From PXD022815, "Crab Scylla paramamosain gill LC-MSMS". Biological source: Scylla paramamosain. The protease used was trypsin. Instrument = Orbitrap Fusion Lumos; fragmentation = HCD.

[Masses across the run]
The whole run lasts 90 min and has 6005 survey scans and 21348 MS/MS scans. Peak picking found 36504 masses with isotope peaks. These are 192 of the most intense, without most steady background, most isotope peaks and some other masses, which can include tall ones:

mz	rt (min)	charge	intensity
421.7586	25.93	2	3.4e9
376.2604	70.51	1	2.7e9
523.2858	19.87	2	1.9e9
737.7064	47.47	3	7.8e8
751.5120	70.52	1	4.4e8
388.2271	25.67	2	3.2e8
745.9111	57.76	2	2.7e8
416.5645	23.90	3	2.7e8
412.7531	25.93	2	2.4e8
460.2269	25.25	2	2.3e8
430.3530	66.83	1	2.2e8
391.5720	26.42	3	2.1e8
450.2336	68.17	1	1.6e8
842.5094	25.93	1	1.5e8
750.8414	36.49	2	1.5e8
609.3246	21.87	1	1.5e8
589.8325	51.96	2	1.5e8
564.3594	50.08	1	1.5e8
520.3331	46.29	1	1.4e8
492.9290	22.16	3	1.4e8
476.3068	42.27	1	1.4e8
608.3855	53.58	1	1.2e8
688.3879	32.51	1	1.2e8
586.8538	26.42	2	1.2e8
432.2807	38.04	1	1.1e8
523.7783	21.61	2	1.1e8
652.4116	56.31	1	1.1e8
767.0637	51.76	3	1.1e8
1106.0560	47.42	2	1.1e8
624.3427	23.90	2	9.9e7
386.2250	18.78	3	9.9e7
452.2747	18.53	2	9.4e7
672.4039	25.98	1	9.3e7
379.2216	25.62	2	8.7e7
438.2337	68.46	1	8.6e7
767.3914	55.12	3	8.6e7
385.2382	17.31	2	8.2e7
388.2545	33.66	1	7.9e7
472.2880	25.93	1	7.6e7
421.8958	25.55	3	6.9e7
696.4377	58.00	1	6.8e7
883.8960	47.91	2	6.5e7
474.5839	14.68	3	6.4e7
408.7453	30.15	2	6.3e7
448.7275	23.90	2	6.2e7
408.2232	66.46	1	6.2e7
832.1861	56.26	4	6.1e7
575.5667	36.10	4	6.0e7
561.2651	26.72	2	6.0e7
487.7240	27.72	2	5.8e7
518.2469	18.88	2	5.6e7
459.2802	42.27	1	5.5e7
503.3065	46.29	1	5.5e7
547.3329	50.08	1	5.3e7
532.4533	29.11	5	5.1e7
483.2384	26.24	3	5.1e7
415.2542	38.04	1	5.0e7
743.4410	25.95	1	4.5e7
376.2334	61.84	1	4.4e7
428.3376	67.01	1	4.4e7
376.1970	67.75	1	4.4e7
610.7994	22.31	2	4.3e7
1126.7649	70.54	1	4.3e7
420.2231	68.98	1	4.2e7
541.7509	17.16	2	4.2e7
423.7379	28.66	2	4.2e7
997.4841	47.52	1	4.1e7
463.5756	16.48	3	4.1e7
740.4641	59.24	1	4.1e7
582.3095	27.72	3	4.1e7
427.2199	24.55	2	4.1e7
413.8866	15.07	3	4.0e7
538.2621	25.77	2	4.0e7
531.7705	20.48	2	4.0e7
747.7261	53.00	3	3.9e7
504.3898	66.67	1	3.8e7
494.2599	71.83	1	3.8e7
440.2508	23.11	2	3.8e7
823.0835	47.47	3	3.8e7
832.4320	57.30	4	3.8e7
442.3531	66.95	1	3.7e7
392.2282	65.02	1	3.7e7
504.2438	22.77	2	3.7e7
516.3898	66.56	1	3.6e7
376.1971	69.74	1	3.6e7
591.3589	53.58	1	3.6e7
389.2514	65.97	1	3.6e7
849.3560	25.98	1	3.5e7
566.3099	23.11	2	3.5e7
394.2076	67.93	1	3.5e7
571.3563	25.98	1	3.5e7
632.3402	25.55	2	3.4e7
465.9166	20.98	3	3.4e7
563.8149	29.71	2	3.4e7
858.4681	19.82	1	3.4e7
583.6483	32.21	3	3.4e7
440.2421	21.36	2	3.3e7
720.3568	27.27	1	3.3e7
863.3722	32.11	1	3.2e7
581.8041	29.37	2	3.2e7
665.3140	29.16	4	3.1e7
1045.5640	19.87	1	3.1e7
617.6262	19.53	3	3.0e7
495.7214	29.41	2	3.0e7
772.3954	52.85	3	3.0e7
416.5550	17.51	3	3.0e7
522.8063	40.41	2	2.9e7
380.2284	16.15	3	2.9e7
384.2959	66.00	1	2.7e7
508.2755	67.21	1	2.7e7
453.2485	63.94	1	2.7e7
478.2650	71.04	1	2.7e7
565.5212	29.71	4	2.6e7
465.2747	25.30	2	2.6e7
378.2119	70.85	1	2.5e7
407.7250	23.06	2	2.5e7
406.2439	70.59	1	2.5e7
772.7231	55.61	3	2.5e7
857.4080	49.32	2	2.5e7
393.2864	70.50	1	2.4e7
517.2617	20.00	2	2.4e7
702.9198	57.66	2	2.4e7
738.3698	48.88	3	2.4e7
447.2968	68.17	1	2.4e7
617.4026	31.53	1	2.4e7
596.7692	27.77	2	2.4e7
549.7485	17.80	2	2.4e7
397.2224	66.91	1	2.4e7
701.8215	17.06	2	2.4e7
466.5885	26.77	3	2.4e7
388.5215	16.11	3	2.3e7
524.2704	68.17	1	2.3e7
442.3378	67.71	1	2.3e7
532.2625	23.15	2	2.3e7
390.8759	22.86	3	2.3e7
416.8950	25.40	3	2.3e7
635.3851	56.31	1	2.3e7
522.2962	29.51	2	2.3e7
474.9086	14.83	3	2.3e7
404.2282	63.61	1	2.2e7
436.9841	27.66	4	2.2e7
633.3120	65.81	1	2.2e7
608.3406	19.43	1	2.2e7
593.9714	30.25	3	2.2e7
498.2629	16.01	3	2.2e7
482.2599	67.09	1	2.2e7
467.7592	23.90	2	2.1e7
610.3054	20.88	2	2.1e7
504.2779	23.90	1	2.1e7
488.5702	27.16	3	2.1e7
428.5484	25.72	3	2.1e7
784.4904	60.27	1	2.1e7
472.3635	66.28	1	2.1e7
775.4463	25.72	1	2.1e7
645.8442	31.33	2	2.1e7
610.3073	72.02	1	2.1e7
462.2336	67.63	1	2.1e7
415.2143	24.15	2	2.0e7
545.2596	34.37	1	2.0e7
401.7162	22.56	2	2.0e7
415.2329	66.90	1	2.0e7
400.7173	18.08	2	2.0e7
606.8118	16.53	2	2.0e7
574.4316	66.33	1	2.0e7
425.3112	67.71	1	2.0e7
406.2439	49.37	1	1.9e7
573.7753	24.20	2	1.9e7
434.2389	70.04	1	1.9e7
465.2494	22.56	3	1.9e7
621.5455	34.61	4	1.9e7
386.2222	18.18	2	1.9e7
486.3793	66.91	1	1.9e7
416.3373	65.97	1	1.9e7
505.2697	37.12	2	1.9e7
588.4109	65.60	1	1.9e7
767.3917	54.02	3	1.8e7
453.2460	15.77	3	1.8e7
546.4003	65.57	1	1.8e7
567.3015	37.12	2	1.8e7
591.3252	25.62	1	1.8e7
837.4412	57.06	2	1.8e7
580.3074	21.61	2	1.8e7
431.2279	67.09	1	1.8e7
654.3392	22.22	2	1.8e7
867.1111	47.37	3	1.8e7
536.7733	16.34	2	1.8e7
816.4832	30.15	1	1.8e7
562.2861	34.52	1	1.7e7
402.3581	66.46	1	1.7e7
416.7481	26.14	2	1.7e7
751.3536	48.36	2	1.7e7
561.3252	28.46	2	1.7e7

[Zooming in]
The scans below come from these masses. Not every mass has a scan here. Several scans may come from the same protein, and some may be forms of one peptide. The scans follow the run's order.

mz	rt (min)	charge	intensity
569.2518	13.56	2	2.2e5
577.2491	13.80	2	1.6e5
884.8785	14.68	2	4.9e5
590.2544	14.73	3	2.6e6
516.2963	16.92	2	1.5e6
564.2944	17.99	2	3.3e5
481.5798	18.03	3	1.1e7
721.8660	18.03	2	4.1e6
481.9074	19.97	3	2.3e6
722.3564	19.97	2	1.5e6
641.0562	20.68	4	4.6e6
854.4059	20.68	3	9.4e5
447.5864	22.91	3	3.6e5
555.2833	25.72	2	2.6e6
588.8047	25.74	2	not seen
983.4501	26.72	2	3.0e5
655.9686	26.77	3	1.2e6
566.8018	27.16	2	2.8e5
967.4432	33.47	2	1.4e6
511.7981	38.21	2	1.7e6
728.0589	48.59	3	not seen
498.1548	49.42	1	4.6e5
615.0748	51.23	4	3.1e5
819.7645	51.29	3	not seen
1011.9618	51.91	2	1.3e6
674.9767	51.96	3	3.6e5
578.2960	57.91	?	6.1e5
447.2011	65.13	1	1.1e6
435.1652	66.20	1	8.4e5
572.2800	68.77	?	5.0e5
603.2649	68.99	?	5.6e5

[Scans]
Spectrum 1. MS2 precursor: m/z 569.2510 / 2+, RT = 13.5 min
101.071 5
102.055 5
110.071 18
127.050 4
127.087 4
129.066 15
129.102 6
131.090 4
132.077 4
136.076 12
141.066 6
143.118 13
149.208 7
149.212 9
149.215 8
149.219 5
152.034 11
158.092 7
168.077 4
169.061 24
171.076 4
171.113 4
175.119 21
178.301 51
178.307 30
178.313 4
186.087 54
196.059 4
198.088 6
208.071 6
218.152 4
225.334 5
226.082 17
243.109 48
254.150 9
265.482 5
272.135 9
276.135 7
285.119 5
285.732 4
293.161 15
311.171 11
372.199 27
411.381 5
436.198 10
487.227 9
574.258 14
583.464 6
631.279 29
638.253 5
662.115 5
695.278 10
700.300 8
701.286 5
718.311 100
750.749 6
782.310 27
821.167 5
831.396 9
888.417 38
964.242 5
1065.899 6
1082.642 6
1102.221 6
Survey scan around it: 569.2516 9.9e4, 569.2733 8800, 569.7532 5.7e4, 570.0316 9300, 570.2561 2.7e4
Proposed peptides:
1. GQGISGSDM[Oxidation]NR	probable, 95%
Source protein: Uncharacterized protein (O3P69_002395, A0AAW0V6V9)
Fragment assignments: 175.119 = y1 | 436.198 = y3 | 638.253 = y5 | 695.278 = y6 | 782.310 = y7 | 186.087 = b2 | 243.109 = b3 | 272.135 = y2-NH3 | 372.199 = y3-CH4SO | 487.227 = y4-CH4SO | 574.258 = y5-CH4SO | 631.279 = y6-CH4SO | 718.311 = y7-CH4SO | 831.396 = y8-CH4SO | 888.417 = y9-CH4SO | 168.077 = b2-H2O | 169.061 = b2-NH3 | 226.082 = b3-NH3 | 158.092 = a2 | 101.071 = immonium Q

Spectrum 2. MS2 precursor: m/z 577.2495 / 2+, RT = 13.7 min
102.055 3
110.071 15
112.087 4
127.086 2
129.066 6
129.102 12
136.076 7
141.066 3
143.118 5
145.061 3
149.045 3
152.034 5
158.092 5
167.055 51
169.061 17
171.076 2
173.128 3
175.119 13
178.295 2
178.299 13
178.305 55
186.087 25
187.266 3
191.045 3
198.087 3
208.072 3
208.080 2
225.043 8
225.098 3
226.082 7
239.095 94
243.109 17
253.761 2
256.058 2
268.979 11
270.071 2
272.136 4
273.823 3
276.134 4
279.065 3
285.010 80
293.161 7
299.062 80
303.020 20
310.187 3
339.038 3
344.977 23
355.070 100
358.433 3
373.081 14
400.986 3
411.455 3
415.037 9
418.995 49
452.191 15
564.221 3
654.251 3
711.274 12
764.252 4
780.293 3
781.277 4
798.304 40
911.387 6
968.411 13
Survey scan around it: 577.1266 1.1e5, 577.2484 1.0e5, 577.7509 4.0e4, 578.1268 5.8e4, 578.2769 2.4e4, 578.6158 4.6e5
Against scan 1, this peptide measures about 16.00 Da heavier. Recurring here: scan 1's b2, b3 and y1. Moved by the same mass: scan 1's y3 to 452.191, y5 to 654.251, y6 to 711.274, y7 to 798.304.
Proposed peptides:
1. GQGISGSDM[Dioxidation]NR	probable, 90%
Source protein: Uncharacterized protein (O3P69_002395, A0AAW0V6V9)
Fragment assignments: 175.119 = y1 | 452.191 = y3 | 654.251 = y5 | 711.274 = y6 | 798.304 = y7 | 911.387 = y8 | 968.411 = y9 | 186.087 = b2 | 243.109 = b3 | 272.136 = y2-NH3 | 780.293 = y7-H2O | 781.277 = y7-NH3 | 169.061 = b2-NH3 | 225.098 = b3-H2O | 226.082 = b3-NH3 | 158.092 = a2 | 112.087 = immonium R-NH3

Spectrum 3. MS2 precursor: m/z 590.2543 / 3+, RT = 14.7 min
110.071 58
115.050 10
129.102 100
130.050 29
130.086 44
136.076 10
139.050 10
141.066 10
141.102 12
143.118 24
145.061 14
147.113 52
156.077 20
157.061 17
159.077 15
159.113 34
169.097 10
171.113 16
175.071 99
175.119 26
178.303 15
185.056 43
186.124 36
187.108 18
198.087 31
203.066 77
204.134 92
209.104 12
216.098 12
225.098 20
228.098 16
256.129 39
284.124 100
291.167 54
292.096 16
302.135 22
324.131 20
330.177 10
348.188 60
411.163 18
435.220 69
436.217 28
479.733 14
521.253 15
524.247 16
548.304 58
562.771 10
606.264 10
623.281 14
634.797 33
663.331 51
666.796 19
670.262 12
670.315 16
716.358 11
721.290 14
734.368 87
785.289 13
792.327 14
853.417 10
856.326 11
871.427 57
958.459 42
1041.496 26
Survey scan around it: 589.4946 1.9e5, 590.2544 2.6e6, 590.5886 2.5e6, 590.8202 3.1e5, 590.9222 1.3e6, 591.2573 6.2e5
Proposed peptides:
1. DSVASGM[Oxidation]M[Oxidation]SHADLSGSGK	secure, 99%
Source protein: Uncharacterized protein (O3P69_002395, A0AAW0V6V9)
Fragment assignments: 147.113 = y1 | 204.134 = y2 | 291.167 = y3 | 348.188 = y4 | 435.220 = y5 | 548.304 = y6 | 663.331 = y7 | 734.368 = y8 | 871.427 = y9 | 436.217 = y9^2+ | 958.459 = y10 | 479.733 = y10^2+ | 203.066 = b2 | 302.135 = b3 | 129.102 = y1-H2O | 130.086 = y1-NH3 | 186.124 = y2-H2O | 187.108 = y2-NH3 | 330.177 = y4-H2O | 716.358 = y8-H2O | 853.417 = y9-H2O | 1041.496 = y11-CH4SO | 185.056 = b2-H2O | 284.124 = b3-H2O | 175.071 = a2 | 141.066 = internal AS-H2O | 143.118 = internal VA-CO | 145.061 = internal SG | 159.077 = internal AS | 171.113 = internal VA | 198.087 = internal ASG-H2O | 209.104 = internal HA | 216.098 = internal ASG | 225.098 = internal SH | 292.096 = internal SGM[Oxidation] | 324.131 = internal HAD | 411.163 = internal SHAD | 110.071 = immonium H

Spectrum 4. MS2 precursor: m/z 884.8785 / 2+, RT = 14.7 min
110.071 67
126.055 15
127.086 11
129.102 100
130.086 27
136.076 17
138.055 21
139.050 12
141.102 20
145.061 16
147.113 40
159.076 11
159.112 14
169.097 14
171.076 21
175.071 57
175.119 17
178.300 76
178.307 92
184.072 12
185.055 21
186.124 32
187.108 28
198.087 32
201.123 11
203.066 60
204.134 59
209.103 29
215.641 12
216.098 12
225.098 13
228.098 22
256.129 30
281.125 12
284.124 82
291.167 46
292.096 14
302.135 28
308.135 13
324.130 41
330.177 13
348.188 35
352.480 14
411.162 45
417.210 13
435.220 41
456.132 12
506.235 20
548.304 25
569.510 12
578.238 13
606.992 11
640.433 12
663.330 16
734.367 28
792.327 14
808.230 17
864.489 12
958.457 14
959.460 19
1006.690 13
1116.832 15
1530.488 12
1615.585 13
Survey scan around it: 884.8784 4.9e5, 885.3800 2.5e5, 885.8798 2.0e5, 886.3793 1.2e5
The same neutral mass as scan 3, at another charge and at about the same time. The peaks in common include scan 3's y2, y3, y4, y5, y6, y7, y8 and y10.
Proposed peptides:
1. DSVASGM[Oxidation]M[Oxidation]SHADLSGSGK	secure, 99%
Source protein: Uncharacterized protein (O3P69_002395, A0AAW0V6V9)
Fragment assignments: 147.113 = y1 | 204.134 = y2 | 291.167 = y3 | 348.188 = y4 | 435.220 = y5 | 548.304 = y6 | 663.330 = y7 | 734.367 = y8 | 958.457 = y10 | 203.066 = b2 | 302.135 = b3 | 129.102 = y1-H2O | 130.086 = y1-NH3 | 186.124 = y2-H2O | 187.108 = y2-NH3 | 330.177 = y4-H2O | 417.210 = y5-H2O | 185.055 = b2-H2O | 284.124 = b3-H2O | 175.071 = a2 | 145.061 = internal SG | 159.076 = internal AS | 198.087 = internal ASG-H2O | 201.123 = internal LS | 209.103 = internal HA | 216.098 = internal ASG | 225.098 = internal SH | 292.096 = internal SGM[Oxidation] | 324.130 = internal HAD | 411.162 = internal SHAD | 110.071 = immonium H

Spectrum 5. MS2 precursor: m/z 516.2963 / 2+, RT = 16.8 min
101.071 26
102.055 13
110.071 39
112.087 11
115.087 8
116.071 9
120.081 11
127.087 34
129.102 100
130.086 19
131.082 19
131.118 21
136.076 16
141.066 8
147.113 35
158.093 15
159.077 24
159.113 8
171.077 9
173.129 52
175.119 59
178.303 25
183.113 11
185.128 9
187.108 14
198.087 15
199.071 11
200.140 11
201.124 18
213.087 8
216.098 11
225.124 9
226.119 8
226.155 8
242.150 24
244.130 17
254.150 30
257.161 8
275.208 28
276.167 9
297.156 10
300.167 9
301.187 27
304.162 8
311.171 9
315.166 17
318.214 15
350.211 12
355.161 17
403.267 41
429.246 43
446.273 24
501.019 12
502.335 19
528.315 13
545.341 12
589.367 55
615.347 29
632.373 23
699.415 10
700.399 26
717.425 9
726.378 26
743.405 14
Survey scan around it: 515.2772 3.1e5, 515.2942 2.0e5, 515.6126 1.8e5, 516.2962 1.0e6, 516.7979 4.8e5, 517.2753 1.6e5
Proposed peptides: not identified

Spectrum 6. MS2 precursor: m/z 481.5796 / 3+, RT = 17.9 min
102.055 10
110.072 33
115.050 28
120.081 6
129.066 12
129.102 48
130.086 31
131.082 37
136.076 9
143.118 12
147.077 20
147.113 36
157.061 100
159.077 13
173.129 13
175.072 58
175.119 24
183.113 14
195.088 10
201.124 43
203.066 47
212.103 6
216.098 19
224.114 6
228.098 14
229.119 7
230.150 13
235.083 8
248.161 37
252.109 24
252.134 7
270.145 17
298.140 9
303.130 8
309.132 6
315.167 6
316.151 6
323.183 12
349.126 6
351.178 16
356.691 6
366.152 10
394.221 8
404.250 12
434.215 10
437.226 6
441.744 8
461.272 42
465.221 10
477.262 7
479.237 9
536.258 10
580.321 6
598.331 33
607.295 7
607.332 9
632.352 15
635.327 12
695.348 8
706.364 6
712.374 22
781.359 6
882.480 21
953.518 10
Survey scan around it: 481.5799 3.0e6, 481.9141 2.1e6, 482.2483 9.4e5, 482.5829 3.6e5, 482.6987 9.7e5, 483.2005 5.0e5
Proposed peptides:
1. SDLSSAGLNHGGVTK	secure, 99%
Source protein: Uncharacterized protein (O3P69_002395, A0AAW0V6V9)
Fragment assignments: 147.113 = y1 | 248.161 = y2 | 404.250 = y4 | 461.272 = y5 | 598.331 = y6 | 712.374 = y7 | 356.691 = y7^2+ | 882.480 = y9 | 441.744 = y9^2+ | 953.518 = y10 | 477.262 = y10^2+ | 203.066 = b2 | 316.151 = b3 | 129.102 = y1-H2O | 130.086 = y1-NH3 | 230.150 = y2-H2O | 580.321 = y6-H2O | 695.348 = y7-NH3 | 298.140 = b3-H2O | 175.072 = a2 | 216.098 = internal SAG | 252.109 = internal HGG | 303.130 = internal SSAG | 309.132 = internal NHG | 315.167 = internal GGVT | 351.178 = internal HGGV | 366.152 = internal NHGG | 110.072 = immonium H

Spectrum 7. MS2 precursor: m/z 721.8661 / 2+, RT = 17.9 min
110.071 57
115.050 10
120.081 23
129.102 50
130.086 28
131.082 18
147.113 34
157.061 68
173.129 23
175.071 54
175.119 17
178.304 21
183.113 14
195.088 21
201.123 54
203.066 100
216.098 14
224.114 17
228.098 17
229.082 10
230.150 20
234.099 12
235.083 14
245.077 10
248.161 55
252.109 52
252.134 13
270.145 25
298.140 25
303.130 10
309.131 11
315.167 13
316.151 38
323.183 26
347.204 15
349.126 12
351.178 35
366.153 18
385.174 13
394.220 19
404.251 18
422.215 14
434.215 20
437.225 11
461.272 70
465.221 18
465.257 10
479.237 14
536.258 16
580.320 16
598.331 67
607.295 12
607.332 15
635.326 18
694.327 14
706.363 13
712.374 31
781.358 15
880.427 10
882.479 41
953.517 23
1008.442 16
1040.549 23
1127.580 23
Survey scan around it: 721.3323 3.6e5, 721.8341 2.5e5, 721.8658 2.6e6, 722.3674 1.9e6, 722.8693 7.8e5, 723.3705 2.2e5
The same neutral mass as scan 6, at another charge and at about the same time. Recurring here: that scan's y1, y2, y4, y5, y6, y7, y9 and y10.
Proposed peptides:
1. SDLSSAGLNHGGVTK	secure, 99%
Source protein: Uncharacterized protein (O3P69_002395, A0AAW0V6V9)
Fragment assignments: 147.113 = y1 | 248.161 = y2 | 404.251 = y4 | 461.272 = y5 | 598.331 = y6 | 712.374 = y7 | 882.479 = y9 | 953.517 = y10 | 1040.549 = y11 | 1127.580 = y12 | 203.066 = b2 | 316.151 = b3 | 129.102 = y1-H2O | 130.086 = y1-NH3 | 230.150 = y2-H2O | 580.320 = y6-H2O | 298.140 = b3-H2O | 385.174 = b4-H2O | 175.071 = a2 | 115.050 = internal GG | 173.129 = internal LS-CO | 183.113 = internal LS-H2O | 195.088 = internal HG | 201.123 = internal LS | 216.098 = internal SAG | 224.114 = internal NH-CO | 252.109 = internal NH | 303.130 = internal SSAG | 309.131 = internal NHG | 315.167 = internal GGVT | 351.178 = internal HGGV | 366.153 = internal NHGG | 422.215 = internal GLNH | 110.071 = immonium H

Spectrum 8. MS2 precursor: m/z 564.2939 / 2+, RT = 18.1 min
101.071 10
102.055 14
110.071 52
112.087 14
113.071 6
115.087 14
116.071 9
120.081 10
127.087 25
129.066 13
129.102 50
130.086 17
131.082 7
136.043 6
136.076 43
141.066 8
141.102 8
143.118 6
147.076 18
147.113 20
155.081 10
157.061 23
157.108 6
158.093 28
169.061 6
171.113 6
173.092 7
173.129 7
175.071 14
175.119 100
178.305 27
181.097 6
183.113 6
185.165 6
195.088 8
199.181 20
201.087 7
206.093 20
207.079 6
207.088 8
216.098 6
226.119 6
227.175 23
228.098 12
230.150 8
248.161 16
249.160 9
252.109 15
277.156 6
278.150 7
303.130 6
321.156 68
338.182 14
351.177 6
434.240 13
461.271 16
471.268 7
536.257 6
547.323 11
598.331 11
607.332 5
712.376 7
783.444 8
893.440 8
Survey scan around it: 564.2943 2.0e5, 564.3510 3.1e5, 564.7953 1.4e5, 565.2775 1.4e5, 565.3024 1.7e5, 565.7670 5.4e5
Against scan 6, the neutral mass is about 315.14 Da lighter. Shared peaks include that scan's y1, y2, y5, y6 and y7.
Proposed peptides:
1. SSAGLNHGGVTK	secure, 99%
Source protein: Uncharacterized protein (O3P69_002395, A0AAW0V6V9)
Fragment assignments: 147.113 = y1 | 248.161 = y2 | 461.271 = y5 | 598.331 = y6 | 712.376 = y7 | 175.071 = b2 | 303.130 = b4 | 129.102 = y1-H2O | 130.086 = y1-NH3 | 230.150 = y2-H2O | 157.061 = b2-H2O | 228.098 = b3-H2O | 147.076 = a2 | 216.098 = internal SAG | 252.109 = internal HGG | 351.177 = internal HGGV | 110.071 = immonium H

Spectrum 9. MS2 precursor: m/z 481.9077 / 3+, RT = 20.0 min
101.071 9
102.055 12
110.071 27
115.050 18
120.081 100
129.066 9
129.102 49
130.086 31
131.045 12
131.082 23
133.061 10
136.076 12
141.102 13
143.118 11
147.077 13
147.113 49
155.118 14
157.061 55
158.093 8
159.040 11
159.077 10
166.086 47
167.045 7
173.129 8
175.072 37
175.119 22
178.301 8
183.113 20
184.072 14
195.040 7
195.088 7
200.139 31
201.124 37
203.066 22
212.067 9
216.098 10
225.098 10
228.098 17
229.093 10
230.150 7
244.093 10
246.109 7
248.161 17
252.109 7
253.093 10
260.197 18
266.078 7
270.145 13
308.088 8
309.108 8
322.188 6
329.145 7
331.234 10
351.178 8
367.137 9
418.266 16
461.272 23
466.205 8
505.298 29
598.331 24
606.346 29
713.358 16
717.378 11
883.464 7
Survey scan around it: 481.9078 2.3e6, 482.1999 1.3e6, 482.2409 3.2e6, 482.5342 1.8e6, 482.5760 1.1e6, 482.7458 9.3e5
Against scan 7, the neutral mass is about 0.98 Da heavier. The peaks in common include that scan's b2, y1, y2, y5 and y6. Moved by the same mass: that scan's y7 to 713.358, y9 to 883.464.
Proposed peptides:
1. SDLSSAGLN[Deamidated]HGGVTK	secure, 99%
Source protein: Uncharacterized protein (O3P69_002395, A0AAW0V6V9)
Fragment assignments: 147.113 = y1 | 248.161 = y2 | 461.272 = y5 | 598.331 = y6 | 713.358 = y7 | 883.464 = y9 | 203.066 = b2 | 129.102 = y1-H2O | 130.086 = y1-NH3 | 230.150 = y2-H2O | 175.072 = a2 | 216.098 = internal SAG | 228.098 = internal SSA-H2O | 246.109 = internal SSA | 252.109 = internal HGG | 351.178 = internal HGGV | 367.137 = internal N[Deamidated]HGG | 110.071 = immonium H

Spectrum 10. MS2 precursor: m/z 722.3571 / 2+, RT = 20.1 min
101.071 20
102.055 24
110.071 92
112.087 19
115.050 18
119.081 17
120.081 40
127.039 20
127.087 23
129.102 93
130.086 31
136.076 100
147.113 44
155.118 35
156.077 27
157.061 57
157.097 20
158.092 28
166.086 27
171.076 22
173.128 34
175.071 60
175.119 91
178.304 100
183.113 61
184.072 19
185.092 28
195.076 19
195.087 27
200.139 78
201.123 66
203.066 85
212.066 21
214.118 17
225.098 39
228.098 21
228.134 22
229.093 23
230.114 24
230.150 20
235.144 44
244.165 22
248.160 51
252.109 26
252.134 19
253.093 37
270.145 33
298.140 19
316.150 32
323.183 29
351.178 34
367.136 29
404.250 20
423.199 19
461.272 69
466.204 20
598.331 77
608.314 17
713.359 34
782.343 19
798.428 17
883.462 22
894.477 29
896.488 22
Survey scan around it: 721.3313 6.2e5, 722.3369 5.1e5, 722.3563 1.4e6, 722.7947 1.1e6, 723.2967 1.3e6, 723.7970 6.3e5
The same neutral mass as scan 9, at another charge and at about the same time. The peaks in common include scan 9's b2, y1, y2, y5, y6, y7 and y9.
Proposed peptides:
1. SDLSSAGLN[Deamidated]HGGVTK	secure, 99%
Source protein: Uncharacterized protein (O3P69_002395, A0AAW0V6V9)
Fragment assignments: 147.113 = y1 | 248.160 = y2 | 404.250 = y4 | 461.272 = y5 | 598.331 = y6 | 713.359 = y7 | 883.462 = y9 | 203.066 = b2 | 316.150 = b3 | 129.102 = y1-H2O | 130.086 = y1-NH3 | 230.150 = y2-H2O | 298.140 = b3-H2O | 175.071 = a2 | 214.118 = internal GGV | 252.109 = internal HGG | 351.178 = internal HGGV | 367.136 = internal N[Deamidated]HGG | 423.199 = internal GLN[Deamidated]H | 110.071 = immonium H

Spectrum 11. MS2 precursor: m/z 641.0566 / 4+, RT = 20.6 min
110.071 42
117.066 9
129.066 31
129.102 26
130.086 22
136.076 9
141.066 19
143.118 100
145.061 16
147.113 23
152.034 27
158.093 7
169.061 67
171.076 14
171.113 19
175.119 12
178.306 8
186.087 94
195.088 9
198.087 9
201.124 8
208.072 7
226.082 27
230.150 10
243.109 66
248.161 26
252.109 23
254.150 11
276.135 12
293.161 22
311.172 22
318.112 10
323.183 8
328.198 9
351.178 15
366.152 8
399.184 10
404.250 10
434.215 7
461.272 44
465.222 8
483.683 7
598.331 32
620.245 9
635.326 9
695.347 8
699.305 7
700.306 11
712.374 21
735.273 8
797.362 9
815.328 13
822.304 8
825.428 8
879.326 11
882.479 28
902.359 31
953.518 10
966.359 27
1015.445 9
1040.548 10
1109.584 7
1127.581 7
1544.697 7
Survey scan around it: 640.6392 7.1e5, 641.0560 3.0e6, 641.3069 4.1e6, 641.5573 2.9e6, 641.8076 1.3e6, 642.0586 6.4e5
Relative to scan 7, this peptide measures about 1118.48 Da heavier. Shared peaks include that scan's y4, y5, y6, y7, y9, y10, y11 and y12.
Proposed peptides:
1. GQGISGSDM[Oxidation]NRSDLSSAGLNHGGVTK	probable, 90%
Source protein: Uncharacterized protein (O3P69_002395, A0AAW0V6V9)
Fragment assignments: 147.113 = y1 | 248.161 = y2 | 404.250 = y4 | 461.272 = y5 | 598.331 = y6 | 712.374 = y7 | 882.479 = y9 | 953.518 = y10 | 1040.548 = y11 | 1127.581 = y12 | 186.087 = b2 | 243.109 = b3 | 129.102 = y1-H2O | 130.086 = y1-NH3 | 230.150 = y2-H2O | 695.347 = y7-NH3 | 169.061 = b2-NH3 | 226.082 = b3-NH3 | 1544.697 = b16-CH4SO | 158.093 = a2 | 117.066 = internal SG-CO | 129.066 = internal AG | 143.118 = internal GI-CO | 145.061 = internal SG | 171.113 = internal GI | 195.088 = internal HG | 201.124 = internal IS | 252.109 = internal NH | 351.178 = internal HGGV | 366.152 = internal NHGG | 110.071 = immonium H

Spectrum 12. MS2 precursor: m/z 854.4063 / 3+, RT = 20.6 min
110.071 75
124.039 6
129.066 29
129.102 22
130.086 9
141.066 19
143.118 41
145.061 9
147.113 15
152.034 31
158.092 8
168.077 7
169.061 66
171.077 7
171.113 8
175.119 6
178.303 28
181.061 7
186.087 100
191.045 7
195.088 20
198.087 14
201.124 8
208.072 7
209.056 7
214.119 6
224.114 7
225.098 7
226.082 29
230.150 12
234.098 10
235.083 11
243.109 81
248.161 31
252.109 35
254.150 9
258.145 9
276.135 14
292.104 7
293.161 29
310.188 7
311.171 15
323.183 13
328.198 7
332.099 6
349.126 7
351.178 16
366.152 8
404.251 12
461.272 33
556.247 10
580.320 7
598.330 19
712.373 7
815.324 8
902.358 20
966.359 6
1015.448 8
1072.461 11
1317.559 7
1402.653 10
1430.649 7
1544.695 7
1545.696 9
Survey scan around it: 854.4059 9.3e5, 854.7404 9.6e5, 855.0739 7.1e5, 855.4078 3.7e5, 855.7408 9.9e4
Same neutral mass as scan 11, at another charge and at about the same time. The peaks in common include that scan's b2, b3, y1, y2, y4, y5, y6 and y7.
Proposed peptides:
1. GQGISGSDM[Oxidation]NRSDLSSAGLNHGGVTK	probable, 90%
Source protein: Uncharacterized protein (O3P69_002395, A0AAW0V6V9)
Fragment assignments: 147.113 = y1 | 248.161 = y2 | 404.251 = y4 | 461.272 = y5 | 598.330 = y6 | 712.373 = y7 | 186.087 = b2 | 243.109 = b3 | 129.102 = y1-H2O | 130.086 = y1-NH3 | 230.150 = y2-H2O | 580.320 = y6-H2O | 168.077 = b2-H2O | 169.061 = b2-NH3 | 225.098 = b3-H2O | 226.082 = b3-NH3 | 1544.695 = b16-CH4SO | 158.092 = a2 | 129.066 = internal AG | 143.118 = internal GI-CO | 145.061 = internal SG | 171.113 = internal GI | 195.088 = internal HG | 201.124 = internal IS | 214.119 = internal GGV | 224.114 = internal NH-CO | 252.109 = internal NH | 258.145 = internal GIS | 351.178 = internal HGGV | 366.152 = internal NHGG | 110.071 = immonium H | 1545.696 = b16-CH4SO M+1

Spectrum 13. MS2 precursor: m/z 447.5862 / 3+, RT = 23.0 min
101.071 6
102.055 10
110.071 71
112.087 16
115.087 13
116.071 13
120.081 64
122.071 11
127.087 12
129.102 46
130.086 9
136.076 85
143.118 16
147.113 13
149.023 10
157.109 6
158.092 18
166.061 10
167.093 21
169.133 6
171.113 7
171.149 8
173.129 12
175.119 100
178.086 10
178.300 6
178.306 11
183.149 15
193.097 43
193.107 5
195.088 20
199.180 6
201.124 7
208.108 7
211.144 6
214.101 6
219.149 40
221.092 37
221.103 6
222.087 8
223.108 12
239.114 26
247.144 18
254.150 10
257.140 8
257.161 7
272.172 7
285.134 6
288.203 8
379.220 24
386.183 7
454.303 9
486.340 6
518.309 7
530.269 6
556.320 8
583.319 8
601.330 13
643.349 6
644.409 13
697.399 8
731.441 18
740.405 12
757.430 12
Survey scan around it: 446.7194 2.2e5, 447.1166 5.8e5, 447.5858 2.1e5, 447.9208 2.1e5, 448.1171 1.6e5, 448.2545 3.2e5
Proposed peptides:
1. THFVVPLSERR	probable, 90%
Source protein: SMB domain-containing protein (O3P69_008958, A0AAW0TSH7)
Fragment assignments: 175.119 = y1 | 757.430 = y6 | 379.220 = y6^2+ | 239.114 = b2 | 386.183 = b3 | 157.109 = y1-H2O | 158.092 = y1-NH3 | 530.269 = y4-NH3 | 643.349 = y5-NH3 | 740.405 = y6-NH3 | 221.103 = b2-H2O | 583.319 = internal PLSER | 102.055 = immonium E | 110.071 = immonium H | 112.087 = immonium R-NH3 | 120.081 = immonium F

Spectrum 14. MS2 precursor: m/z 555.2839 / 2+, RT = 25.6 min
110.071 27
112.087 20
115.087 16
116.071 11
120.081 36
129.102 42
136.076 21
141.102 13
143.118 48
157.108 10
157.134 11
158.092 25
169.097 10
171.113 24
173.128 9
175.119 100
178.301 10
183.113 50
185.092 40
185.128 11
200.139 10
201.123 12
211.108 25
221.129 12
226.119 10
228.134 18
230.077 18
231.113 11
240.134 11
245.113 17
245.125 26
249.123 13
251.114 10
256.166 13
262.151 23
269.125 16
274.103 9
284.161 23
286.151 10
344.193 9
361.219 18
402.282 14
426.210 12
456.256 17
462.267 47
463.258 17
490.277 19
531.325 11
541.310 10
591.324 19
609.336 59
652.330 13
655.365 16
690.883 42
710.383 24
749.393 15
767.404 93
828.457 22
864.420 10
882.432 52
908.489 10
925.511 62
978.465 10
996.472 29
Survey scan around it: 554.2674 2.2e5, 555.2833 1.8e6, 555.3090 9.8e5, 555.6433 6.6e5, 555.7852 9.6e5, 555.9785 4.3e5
Proposed peptides:
1. LNDGTFTVSR	secure, 99%
Source protein: P-type domain-containing protein (O3P69_010470, A0AAW0TUN8)
Fragment assignments: 175.119 = y1 | 262.151 = y2 | 361.219 = y3 | 462.267 = y4 | 609.336 = y5 | 710.383 = y6 | 767.404 = y7 | 882.432 = y8 | 996.472 = y9 | 228.134 = b2 | 157.108 = y1-H2O | 158.092 = y1-NH3 | 245.125 = y2-NH3 | 344.193 = y3-NH3 | 591.324 = y5-H2O | 749.393 = y7-H2O | 864.420 = y8-H2O | 978.465 = y9-H2O | 211.108 = b2-NH3 | 200.139 = a2 | 173.128 = internal TV-CO | 183.113 = internal TV-H2O | 201.123 = internal TV | 221.129 = internal TF-CO | 230.077 = internal ND | 231.113 = internal TF-H2O | 249.123 = internal TF | 274.103 = internal DGT | 112.087 = immonium R-NH3 | 120.081 = immonium F

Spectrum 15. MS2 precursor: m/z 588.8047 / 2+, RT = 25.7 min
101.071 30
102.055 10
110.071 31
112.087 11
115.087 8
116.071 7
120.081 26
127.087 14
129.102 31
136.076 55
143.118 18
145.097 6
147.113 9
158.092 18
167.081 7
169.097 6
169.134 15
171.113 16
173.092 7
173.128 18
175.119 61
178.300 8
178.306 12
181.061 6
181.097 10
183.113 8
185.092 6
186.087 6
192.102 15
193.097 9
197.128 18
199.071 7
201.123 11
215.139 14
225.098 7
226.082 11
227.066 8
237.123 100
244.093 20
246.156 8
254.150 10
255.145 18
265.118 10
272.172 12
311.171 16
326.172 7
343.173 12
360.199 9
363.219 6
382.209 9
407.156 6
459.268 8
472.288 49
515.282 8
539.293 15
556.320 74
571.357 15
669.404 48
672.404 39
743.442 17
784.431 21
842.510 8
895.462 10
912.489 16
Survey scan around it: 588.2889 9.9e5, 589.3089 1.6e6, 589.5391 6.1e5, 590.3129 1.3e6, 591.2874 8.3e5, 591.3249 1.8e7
Proposed peptides:
1. TYQDLPVNAR	secure, 99%
Source protein: Adenylosuccinate synthetase (O3P69_000564, A0AAW0UTX9)
Fragment assignments: 175.119 = y1 | 246.156 = y2 | 360.199 = y3 | 459.268 = y4 | 556.320 = y5 | 669.404 = y6 | 784.431 = y7 | 912.489 = y8 | 265.118 = b2 | 158.092 = y1-NH3 | 343.173 = y3-NH3 | 539.293 = y5-NH3 | 895.462 = y8-NH3 | 237.123 = a2 | 169.134 = internal PV-CO | 186.087 = internal NA | 197.128 = internal PV | 244.093 = internal QD | 311.171 = internal PVN | 326.172 = internal DLP | 382.209 = internal PVNA | 407.156 = internal YQD | 101.071 = immonium Q | 112.087 = immonium R-NH3 | 136.076 = immonium Y

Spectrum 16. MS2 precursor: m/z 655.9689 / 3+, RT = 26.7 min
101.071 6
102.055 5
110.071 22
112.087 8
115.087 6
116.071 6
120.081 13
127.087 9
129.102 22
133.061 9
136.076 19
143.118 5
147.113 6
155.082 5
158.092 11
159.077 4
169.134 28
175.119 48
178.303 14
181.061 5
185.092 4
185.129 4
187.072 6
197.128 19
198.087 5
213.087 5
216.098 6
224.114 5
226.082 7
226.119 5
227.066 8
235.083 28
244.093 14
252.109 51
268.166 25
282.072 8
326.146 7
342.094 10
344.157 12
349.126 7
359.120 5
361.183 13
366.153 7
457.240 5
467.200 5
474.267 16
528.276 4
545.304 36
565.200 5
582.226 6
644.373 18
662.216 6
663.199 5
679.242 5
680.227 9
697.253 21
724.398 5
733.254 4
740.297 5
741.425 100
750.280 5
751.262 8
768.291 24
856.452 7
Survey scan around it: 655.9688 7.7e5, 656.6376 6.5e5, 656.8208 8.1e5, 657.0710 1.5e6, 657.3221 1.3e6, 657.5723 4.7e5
Proposed peptides:
1. NHNTDDAVDQDPVALGER	secure, 99%
Source protein: P-type domain-containing protein (O3P69_010470, A0AAW0TUN8)
Fragment assignments: 175.119 = y1 | 361.183 = y3 | 474.267 = y4 | 545.304 = y5 | 644.373 = y6 | 741.425 = y7 | 856.452 = y8 | 252.109 = b2 | 366.153 = b3 | 467.200 = b4 | 582.226 = b5 | 697.253 = b6 | 349.126 = b6^2+ | 768.291 = b7 | 158.092 = y1-NH3 | 344.157 = y3-NH3 | 457.240 = y4-NH3 | 528.276 = y5-NH3 | 724.398 = y7-NH3 | 235.083 = b2-NH3 | 565.200 = b5-NH3 | 679.242 = b6-H2O | 680.227 = b6-NH3 | 750.280 = b7-H2O | 751.262 = b7-NH3 | 224.114 = a2 | 740.297 = a7 | 159.077 = internal DA-CO | 169.134 = internal PV-CO | 185.092 = internal DP-CO | 185.129 = internal AL | 187.072 = internal DA | 197.128 = internal PV | 198.087 = internal NT-H2O | 213.087 = internal DP | 216.098 = internal NT | 244.093 = internal DQ | 268.166 = internal PVA | 359.120 = internal DQD | 101.071 = immonium Q | 102.055 = immonium E | 110.071 = immonium H | 112.087 = immonium R-NH3

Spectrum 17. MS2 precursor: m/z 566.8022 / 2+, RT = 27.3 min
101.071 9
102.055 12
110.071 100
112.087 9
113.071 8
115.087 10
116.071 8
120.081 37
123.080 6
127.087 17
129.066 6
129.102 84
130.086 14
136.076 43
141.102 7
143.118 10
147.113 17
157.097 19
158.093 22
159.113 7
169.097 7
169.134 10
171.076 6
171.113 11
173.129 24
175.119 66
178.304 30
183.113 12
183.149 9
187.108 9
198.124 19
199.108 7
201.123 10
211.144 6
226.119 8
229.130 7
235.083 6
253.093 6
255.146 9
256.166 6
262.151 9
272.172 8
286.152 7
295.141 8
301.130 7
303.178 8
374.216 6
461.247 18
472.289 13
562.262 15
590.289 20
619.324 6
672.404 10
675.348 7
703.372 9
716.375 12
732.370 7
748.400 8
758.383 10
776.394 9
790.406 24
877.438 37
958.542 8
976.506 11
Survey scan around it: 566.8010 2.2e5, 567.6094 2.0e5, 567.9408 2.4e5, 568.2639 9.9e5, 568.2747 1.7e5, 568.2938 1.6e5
Proposed peptides:
1. GVVSSLQ[Deamidated]SAGAR	secure, 99%
Source protein: Uncharacterized protein (O3P69_002395, A0AAW0V6V9)
Fragment assignments: 175.119 = y1 | 303.178 = y3 | 374.216 = y4 | 461.247 = y5 | 590.289 = y6 | 703.372 = y7 | 790.406 = y8 | 877.438 = y9 | 976.506 = y10 | 157.097 = b2 | 256.166 = b3 | 158.093 = y1-NH3 | 229.130 = y2-NH3 | 286.152 = y3-NH3 | 129.102 = a2 | 112.087 = immonium R-NH3

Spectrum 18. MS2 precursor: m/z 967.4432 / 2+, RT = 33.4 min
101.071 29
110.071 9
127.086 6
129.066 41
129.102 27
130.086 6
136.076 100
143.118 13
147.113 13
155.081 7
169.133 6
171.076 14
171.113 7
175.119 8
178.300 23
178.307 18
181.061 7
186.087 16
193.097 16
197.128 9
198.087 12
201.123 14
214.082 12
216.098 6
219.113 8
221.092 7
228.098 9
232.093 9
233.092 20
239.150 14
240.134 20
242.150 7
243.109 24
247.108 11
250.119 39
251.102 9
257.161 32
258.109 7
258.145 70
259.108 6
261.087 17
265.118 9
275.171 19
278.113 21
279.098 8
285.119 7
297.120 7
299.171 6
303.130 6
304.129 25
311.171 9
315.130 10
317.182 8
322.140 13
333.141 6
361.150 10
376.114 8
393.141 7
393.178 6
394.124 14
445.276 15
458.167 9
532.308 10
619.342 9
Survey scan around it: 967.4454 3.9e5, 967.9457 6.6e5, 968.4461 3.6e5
Proposed peptides:
1. GANYDDLSSAGYTSSGIQK	probable, 90%
Source protein: Uncharacterized protein (O3P69_002395, A0AAW0V6V9)
Fragment assignments: 147.113 = y1 | 275.171 = y2 | 445.276 = y4 | 532.308 = y5 | 619.342 = y6 | 129.066 = b2 | 243.109 = b3 | 129.102 = y1-H2O | 130.086 = y1-NH3 | 257.161 = y2-H2O | 258.145 = y2-NH3 | 101.071 = a2 | 198.087 = internal SAG-H2O | 214.082 = internal SSG-H2O | 216.098 = internal SAG | 232.093 = internal SSG | 299.171 = internal GIQ | 303.130 = internal SSAG | 304.129 = internal GYT-H2O | 322.140 = internal GYT | 333.141 = internal TSSG | 393.141 = internal NYD | 393.178 = internal AGYT | 394.124 = internal YDD | 136.076 = immonium Y

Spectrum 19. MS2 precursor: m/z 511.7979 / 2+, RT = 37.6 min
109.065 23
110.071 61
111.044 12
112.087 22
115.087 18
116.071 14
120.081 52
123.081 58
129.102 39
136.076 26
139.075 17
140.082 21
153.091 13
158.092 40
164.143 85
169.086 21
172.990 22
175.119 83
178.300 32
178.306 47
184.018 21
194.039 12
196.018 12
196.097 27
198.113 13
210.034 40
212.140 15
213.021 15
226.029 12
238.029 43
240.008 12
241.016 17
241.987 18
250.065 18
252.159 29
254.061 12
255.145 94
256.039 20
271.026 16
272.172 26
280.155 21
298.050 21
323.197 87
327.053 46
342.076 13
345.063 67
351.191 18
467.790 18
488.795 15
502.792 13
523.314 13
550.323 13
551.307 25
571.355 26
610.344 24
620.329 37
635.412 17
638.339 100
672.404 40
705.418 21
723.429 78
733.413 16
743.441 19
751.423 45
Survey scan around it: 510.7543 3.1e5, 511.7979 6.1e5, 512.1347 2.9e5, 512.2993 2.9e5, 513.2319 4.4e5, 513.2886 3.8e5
Proposed peptides:
1. HWKSVIPR	uncertain, 60%
2. none of these	uncertain, 40%
Source protein: MHD domain-containing protein (O3P69_001438, A0AAW0V080), if the peptide is right
Fragment assignments: 175.119 = y1 | 272.172 = y2 | 571.355 = y5 | 638.339 = b5 | 751.423 = b6 | 158.092 = y1-NH3 | 255.145 = y2-NH3 | 620.329 = b5-H2O | 733.413 = b6-H2O | 610.344 = a5 | 723.429 = a6 | 502.792 = precursor-H2O^2+ | 110.071 = immonium H | 112.087 = immonium R-NH3

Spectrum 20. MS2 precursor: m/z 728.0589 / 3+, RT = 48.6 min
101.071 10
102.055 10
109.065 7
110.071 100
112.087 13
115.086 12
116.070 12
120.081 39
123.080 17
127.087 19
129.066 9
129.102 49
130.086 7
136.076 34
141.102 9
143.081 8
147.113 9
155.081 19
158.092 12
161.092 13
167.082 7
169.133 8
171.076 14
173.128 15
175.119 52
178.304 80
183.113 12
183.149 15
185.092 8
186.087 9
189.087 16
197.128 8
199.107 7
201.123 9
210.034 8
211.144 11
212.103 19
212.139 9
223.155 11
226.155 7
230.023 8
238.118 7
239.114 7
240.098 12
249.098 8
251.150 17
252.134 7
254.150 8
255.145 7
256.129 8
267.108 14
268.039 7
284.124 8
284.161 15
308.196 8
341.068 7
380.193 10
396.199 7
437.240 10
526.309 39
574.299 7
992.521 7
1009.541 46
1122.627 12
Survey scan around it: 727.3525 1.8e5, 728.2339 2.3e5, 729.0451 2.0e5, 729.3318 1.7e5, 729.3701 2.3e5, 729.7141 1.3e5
Proposed peptides:
1. TSLAGGPPLEHLPSALDLHTR	probable, 90%
Source protein: Chitin-binding type-4 domain-containing protein (O3P69_002488, A0AAW0UNA1)
Fragment assignments: 175.119 = y1 | 526.309 = y4 | 1009.541 = y9 | 1122.627 = y10 | 189.087 = b2 | 158.092 = y1-NH3 | 396.199 = y3-NH3 | 255.145 = y4-NH3^2+ | 992.521 = y9-NH3 | 171.076 = b2-H2O | 284.161 = b3-H2O | 161.092 = a2 | 186.087 = internal AGG | 212.103 = internal GGP | 238.118 = internal PSA-H2O | 252.134 = internal GPP | 256.129 = internal PSA | 308.196 = internal PPL | 380.193 = internal LEH | 437.240 = internal PPLE | 574.299 = internal PPLEH | 102.055 = immonium E | 110.071 = immonium H | 112.087 = immonium R-NH3

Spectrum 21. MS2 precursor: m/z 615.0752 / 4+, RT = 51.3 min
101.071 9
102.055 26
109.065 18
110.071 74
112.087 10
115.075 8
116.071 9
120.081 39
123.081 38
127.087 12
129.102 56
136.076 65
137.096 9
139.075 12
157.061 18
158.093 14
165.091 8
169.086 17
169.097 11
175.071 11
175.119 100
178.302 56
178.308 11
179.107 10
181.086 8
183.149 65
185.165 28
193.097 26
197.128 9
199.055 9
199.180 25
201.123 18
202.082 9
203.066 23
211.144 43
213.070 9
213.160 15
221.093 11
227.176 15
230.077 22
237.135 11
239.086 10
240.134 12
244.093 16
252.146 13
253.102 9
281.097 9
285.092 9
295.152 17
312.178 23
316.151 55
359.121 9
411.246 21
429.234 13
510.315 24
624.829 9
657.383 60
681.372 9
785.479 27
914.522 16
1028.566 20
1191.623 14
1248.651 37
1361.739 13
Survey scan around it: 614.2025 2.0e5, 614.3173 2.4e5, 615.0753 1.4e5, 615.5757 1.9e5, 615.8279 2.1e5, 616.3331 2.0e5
Proposed peptides:
1. SDILVNDEPLIGYNEKFVVHR	secure, 99%
Source protein: Clotting protein (A0A3G1VUM8)
Fragment assignments: 175.119 = y1 | 312.178 = y2 | 411.246 = y3 | 510.315 = y4 | 657.383 = y5 | 785.479 = y6 | 914.522 = y7 | 1028.566 = y8 | 1191.623 = y9 | 1248.651 = y10 | 624.829 = y10^2+ | 1361.739 = y11 | 681.372 = y11^2+ | 203.066 = b2 | 316.151 = b3 | 429.234 = b4 | 158.093 = y1-NH3 | 295.152 = y2-NH3 | 175.071 = a2 | 183.149 = internal PL-CO | 185.165 = internal LV-CO | 193.097 = internal GY-CO | 199.180 = internal IL-CO | 202.082 = internal ND-CO | 211.144 = internal PL | 213.160 = internal LV | 221.093 = internal GY | 227.176 = internal IL | 230.077 = internal ND | 237.135 = internal VH | 244.093 = internal NE | 359.121 = internal NDE | 102.055 = immonium E | 110.071 = immonium H | 112.087 = immonium R-NH3 | 120.081 = immonium F | 136.076 = immonium Y

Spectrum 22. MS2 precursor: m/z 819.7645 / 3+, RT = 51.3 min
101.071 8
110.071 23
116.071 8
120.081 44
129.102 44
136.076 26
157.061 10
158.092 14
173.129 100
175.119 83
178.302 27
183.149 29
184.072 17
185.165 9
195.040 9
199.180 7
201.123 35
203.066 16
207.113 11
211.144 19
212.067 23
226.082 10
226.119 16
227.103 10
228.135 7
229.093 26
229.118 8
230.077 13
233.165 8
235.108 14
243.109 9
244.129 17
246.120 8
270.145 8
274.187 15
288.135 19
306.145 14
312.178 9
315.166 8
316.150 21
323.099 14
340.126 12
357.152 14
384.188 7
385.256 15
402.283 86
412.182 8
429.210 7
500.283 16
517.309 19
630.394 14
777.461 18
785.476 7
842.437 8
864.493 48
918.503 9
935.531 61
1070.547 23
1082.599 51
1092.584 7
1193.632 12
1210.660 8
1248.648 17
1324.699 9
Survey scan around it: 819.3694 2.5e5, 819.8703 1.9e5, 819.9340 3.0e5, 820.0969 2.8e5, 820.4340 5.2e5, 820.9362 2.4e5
Same neutral mass as scan 21, at another charge and at about the same time. Recurring here: scan 21's b2, b3, y1, y2, y6 and y10.
Proposed peptides:
1. SDILVNDEPLIGYNEKFVVHR	probable, 90%
Source protein: Clotting protein (A0A3G1VUM8)
Fragment assignments: 175.119 = y1 | 312.178 = y2 | 785.476 = y6 | 1248.648 = y10 | 203.066 = b2 | 316.150 = b3 | 158.092 = y1-NH3 | 110.071 = immonium H | 120.081 = immonium F | 136.076 = immonium Y
Probable second peptide in the scan: SLNNQFASFIDKVR [z=2] - 201.123 = b2 | 274.187 = y2 | 315.166 = b3 | 402.283 = y3 | 429.210 = b4 | 517.309 = y4 | 630.394 = y5 | 777.461 = y6 | 864.493 = y7 | 935.531 = y8 | 1082.599 = y9 | 1210.660 = y10 | 1324.699 = y11

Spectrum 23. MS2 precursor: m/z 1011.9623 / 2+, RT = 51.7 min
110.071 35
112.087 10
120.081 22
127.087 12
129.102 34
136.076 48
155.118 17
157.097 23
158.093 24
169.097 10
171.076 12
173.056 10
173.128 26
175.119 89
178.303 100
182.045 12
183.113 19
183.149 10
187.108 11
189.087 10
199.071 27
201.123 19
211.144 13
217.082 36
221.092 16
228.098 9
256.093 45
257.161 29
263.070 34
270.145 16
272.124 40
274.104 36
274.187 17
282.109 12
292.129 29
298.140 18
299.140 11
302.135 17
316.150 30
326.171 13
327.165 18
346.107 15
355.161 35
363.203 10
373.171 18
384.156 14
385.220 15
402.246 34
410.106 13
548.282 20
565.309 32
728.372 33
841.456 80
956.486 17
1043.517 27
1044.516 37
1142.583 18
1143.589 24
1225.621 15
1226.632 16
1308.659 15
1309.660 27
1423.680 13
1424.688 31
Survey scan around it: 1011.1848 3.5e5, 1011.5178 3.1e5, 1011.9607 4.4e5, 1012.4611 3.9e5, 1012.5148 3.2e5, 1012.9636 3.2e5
Proposed peptides:
1. VGDTVDM[Oxidation]M[Oxidation]VSDLYYGAVR	secure, 99%
Source protein: Clotting protein (A0A3G1VUM8)
Fragment assignments: 175.119 = y1 | 274.187 = y2 | 402.246 = y4 | 565.309 = y5 | 728.372 = y6 | 841.456 = y7 | 956.486 = y8 | 1043.517 = y9 | 1142.583 = y10 | 157.097 = b2 | 272.124 = b3 | 373.171 = b4 | 158.093 = y1-NH3 | 257.161 = y2-NH3 | 385.220 = y4-NH3 | 548.282 = y5-NH3 | 1225.621 = y11-CH4SO | 355.161 = b4-H2O | 129.102 = a2 | 169.097 = internal VS-H2O | 173.056 = internal GD | 173.128 = internal TV-CO | 183.113 = internal TV-H2O | 187.108 = internal VS | 189.087 = internal DT-CO | 199.071 = internal DT-H2O | 201.123 = internal TV | 217.082 = internal DT | 221.092 = internal YG | 256.093 = internal GDT-H2O | 263.070 = internal DM[Oxidation] | 274.104 = internal GDT | 292.129 = internal YGA | 298.140 = internal DTV-H2O | 302.135 = internal VSD | 316.150 = internal DTV | 384.156 = internal YYG | 410.106 = internal DM[Oxidation]M[Oxidation] | 112.087 = immonium R-NH3 | 136.076 = immonium Y | 1143.589 = y10 M+1 | 1226.632 = y11-CH4SO M+1

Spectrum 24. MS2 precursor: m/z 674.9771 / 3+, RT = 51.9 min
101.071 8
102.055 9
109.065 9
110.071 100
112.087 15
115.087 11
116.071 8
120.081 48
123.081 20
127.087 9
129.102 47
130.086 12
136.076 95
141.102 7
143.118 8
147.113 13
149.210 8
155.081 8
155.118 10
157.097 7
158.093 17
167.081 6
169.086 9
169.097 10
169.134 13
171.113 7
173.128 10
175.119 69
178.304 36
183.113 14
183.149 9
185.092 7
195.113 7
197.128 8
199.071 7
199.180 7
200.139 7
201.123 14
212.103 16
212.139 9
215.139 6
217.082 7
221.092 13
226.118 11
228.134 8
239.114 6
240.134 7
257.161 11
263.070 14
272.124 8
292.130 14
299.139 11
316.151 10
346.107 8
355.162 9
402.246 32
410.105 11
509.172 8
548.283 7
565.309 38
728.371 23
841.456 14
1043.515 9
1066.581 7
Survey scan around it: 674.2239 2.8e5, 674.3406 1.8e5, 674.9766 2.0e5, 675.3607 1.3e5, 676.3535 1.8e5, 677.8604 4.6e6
The same neutral mass as scan 23, in a different charge state and at about the same time. Recurring here: scan 23's b2, b3, y1, y4, y5, y6, y7 and y9.
Proposed peptides:
1. VGDTVDM[Oxidation]M[Oxidation]VSDLYYGAVR	probable, 90%
Source protein: Clotting protein (A0A3G1VUM8)
Fragment assignments: 175.119 = y1 | 402.246 = y4 | 565.309 = y5 | 728.371 = y6 | 841.456 = y7 | 1043.515 = y9 | 157.097 = b2 | 272.124 = b3 | 158.093 = y1-NH3 | 257.161 = y2-NH3 | 548.283 = y5-NH3 | 355.162 = b4-H2O | 129.102 = a2 | 228.134 = internal GAV | 292.130 = internal YGA | 316.151 = internal DTV | 410.105 = internal DM[Oxidation]M[Oxidation] | 509.172 = internal VDM[Oxidation]M[Oxidation] | 112.087 = immonium R-NH3 | 136.076 = immonium Y

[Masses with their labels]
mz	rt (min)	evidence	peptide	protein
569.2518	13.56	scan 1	GQGISGSDM[Oxidation]NR	Uncharacterized protein (A0AAW0V6V9)
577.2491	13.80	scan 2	GQGISGSDM[Dioxidation]NR	Uncharacterized protein (A0AAW0V6V9)
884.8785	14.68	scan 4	DSVASGM[Oxidation]M[Oxidation]SHADLSGSGK	Uncharacterized protein (A0AAW0V6V9)
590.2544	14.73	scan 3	DSVASGM[Oxidation]M[Oxidation]SHADLSGSGK	Uncharacterized protein (A0AAW0V6V9)
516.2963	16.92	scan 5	unassigned	-
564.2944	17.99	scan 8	SSAGLNHGGVTK	Uncharacterized protein (A0AAW0V6V9)
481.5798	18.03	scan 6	SDLSSAGLNHGGVTK	Uncharacterized protein (A0AAW0V6V9)
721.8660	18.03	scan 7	SDLSSAGLNHGGVTK	Uncharacterized protein (A0AAW0V6V9)
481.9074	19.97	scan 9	SDLSSAGLN[Deamidated]HGGVTK	Uncharacterized protein (A0AAW0V6V9)
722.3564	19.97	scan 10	SDLSSAGLN[Deamidated]HGGVTK	Uncharacterized protein (A0AAW0V6V9)
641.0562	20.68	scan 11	GQGISGSDM[Oxidation]NRSDLSSAGLNHGGVTK	Uncharacterized protein (A0AAW0V6V9)
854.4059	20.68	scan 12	GQGISGSDM[Oxidation]NRSDLSSAGLNHGGVTK	Uncharacterized protein (A0AAW0V6V9)
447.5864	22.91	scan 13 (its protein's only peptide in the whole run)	THFVVPLSERR	SMB domain-containing protein (A0AAW0TSH7) (rests on one peptide)
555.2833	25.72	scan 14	LNDGTFTVSR	P-type domain-containing protein (A0AAW0TUN8)
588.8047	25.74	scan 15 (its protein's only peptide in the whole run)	TYQDLPVNAR	Adenylosuccinate synthetase (A0AAW0UTX9) (rests on one peptide)
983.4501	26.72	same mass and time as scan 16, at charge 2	NHNTDDAVDQDPVALGER	P-type domain-containing protein (A0AAW0TUN8)
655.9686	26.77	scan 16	NHNTDDAVDQDPVALGER	P-type domain-containing protein (A0AAW0TUN8)
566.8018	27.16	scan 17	GVVSSLQ[Deamidated]SAGAR	Uncharacterized protein (A0AAW0V6V9)
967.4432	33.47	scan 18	GANYDDLSSAGYTSSGIQK	Uncharacterized protein (A0AAW0V6V9)
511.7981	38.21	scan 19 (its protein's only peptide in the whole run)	HWKSVIPR (uncertain)	MHD domain-containing protein (A0AAW0V080), if the peptide is right (rests on one peptide)
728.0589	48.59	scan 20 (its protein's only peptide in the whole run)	TSLAGGPPLEHLPSALDLHTR	Chitin-binding type-4 domain-containing protein (A0AAW0UNA1) (rests on one peptide)
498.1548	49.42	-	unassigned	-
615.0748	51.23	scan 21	SDILVNDEPLIGYNEKFVVHR	Clotting protein (A0A3G1VUM8)
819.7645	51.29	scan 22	SDILVNDEPLIGYNEKFVVHR	Clotting protein (A0A3G1VUM8)
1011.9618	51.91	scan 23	VGDTVDM[Oxidation]M[Oxidation]VSDLYYGAVR	Clotting protein (A0A3G1VUM8)
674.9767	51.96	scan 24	VGDTVDM[Oxidation]M[Oxidation]VSDLYYGAVR	Clotting protein (A0A3G1VUM8)
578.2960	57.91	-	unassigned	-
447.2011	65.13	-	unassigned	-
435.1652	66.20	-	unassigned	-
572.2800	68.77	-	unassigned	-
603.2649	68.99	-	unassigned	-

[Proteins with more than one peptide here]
- Scans 1, 2, 3, 4, 6, 7, 8, 9, 10, 11, 12, 17 and 18: 7 peptides of Uncharacterized protein (O3P69_002395, A0AAW0V6V9). These scans cover residues 65-139 of its 170 residues.
- Scans 14 and 16: 2 peptides of P-type domain-containing protein (O3P69_010470, A0AAW0TUN8). These scans cover residues 312-321 and 772-789 of its 1038 residues.
- Scans 21, 22, 23 and 24: 2 peptides of Clotting protein (A0A3G1VUM8). These scans cover residues 1437-1457 and 1473-1490 of its 1537 residues.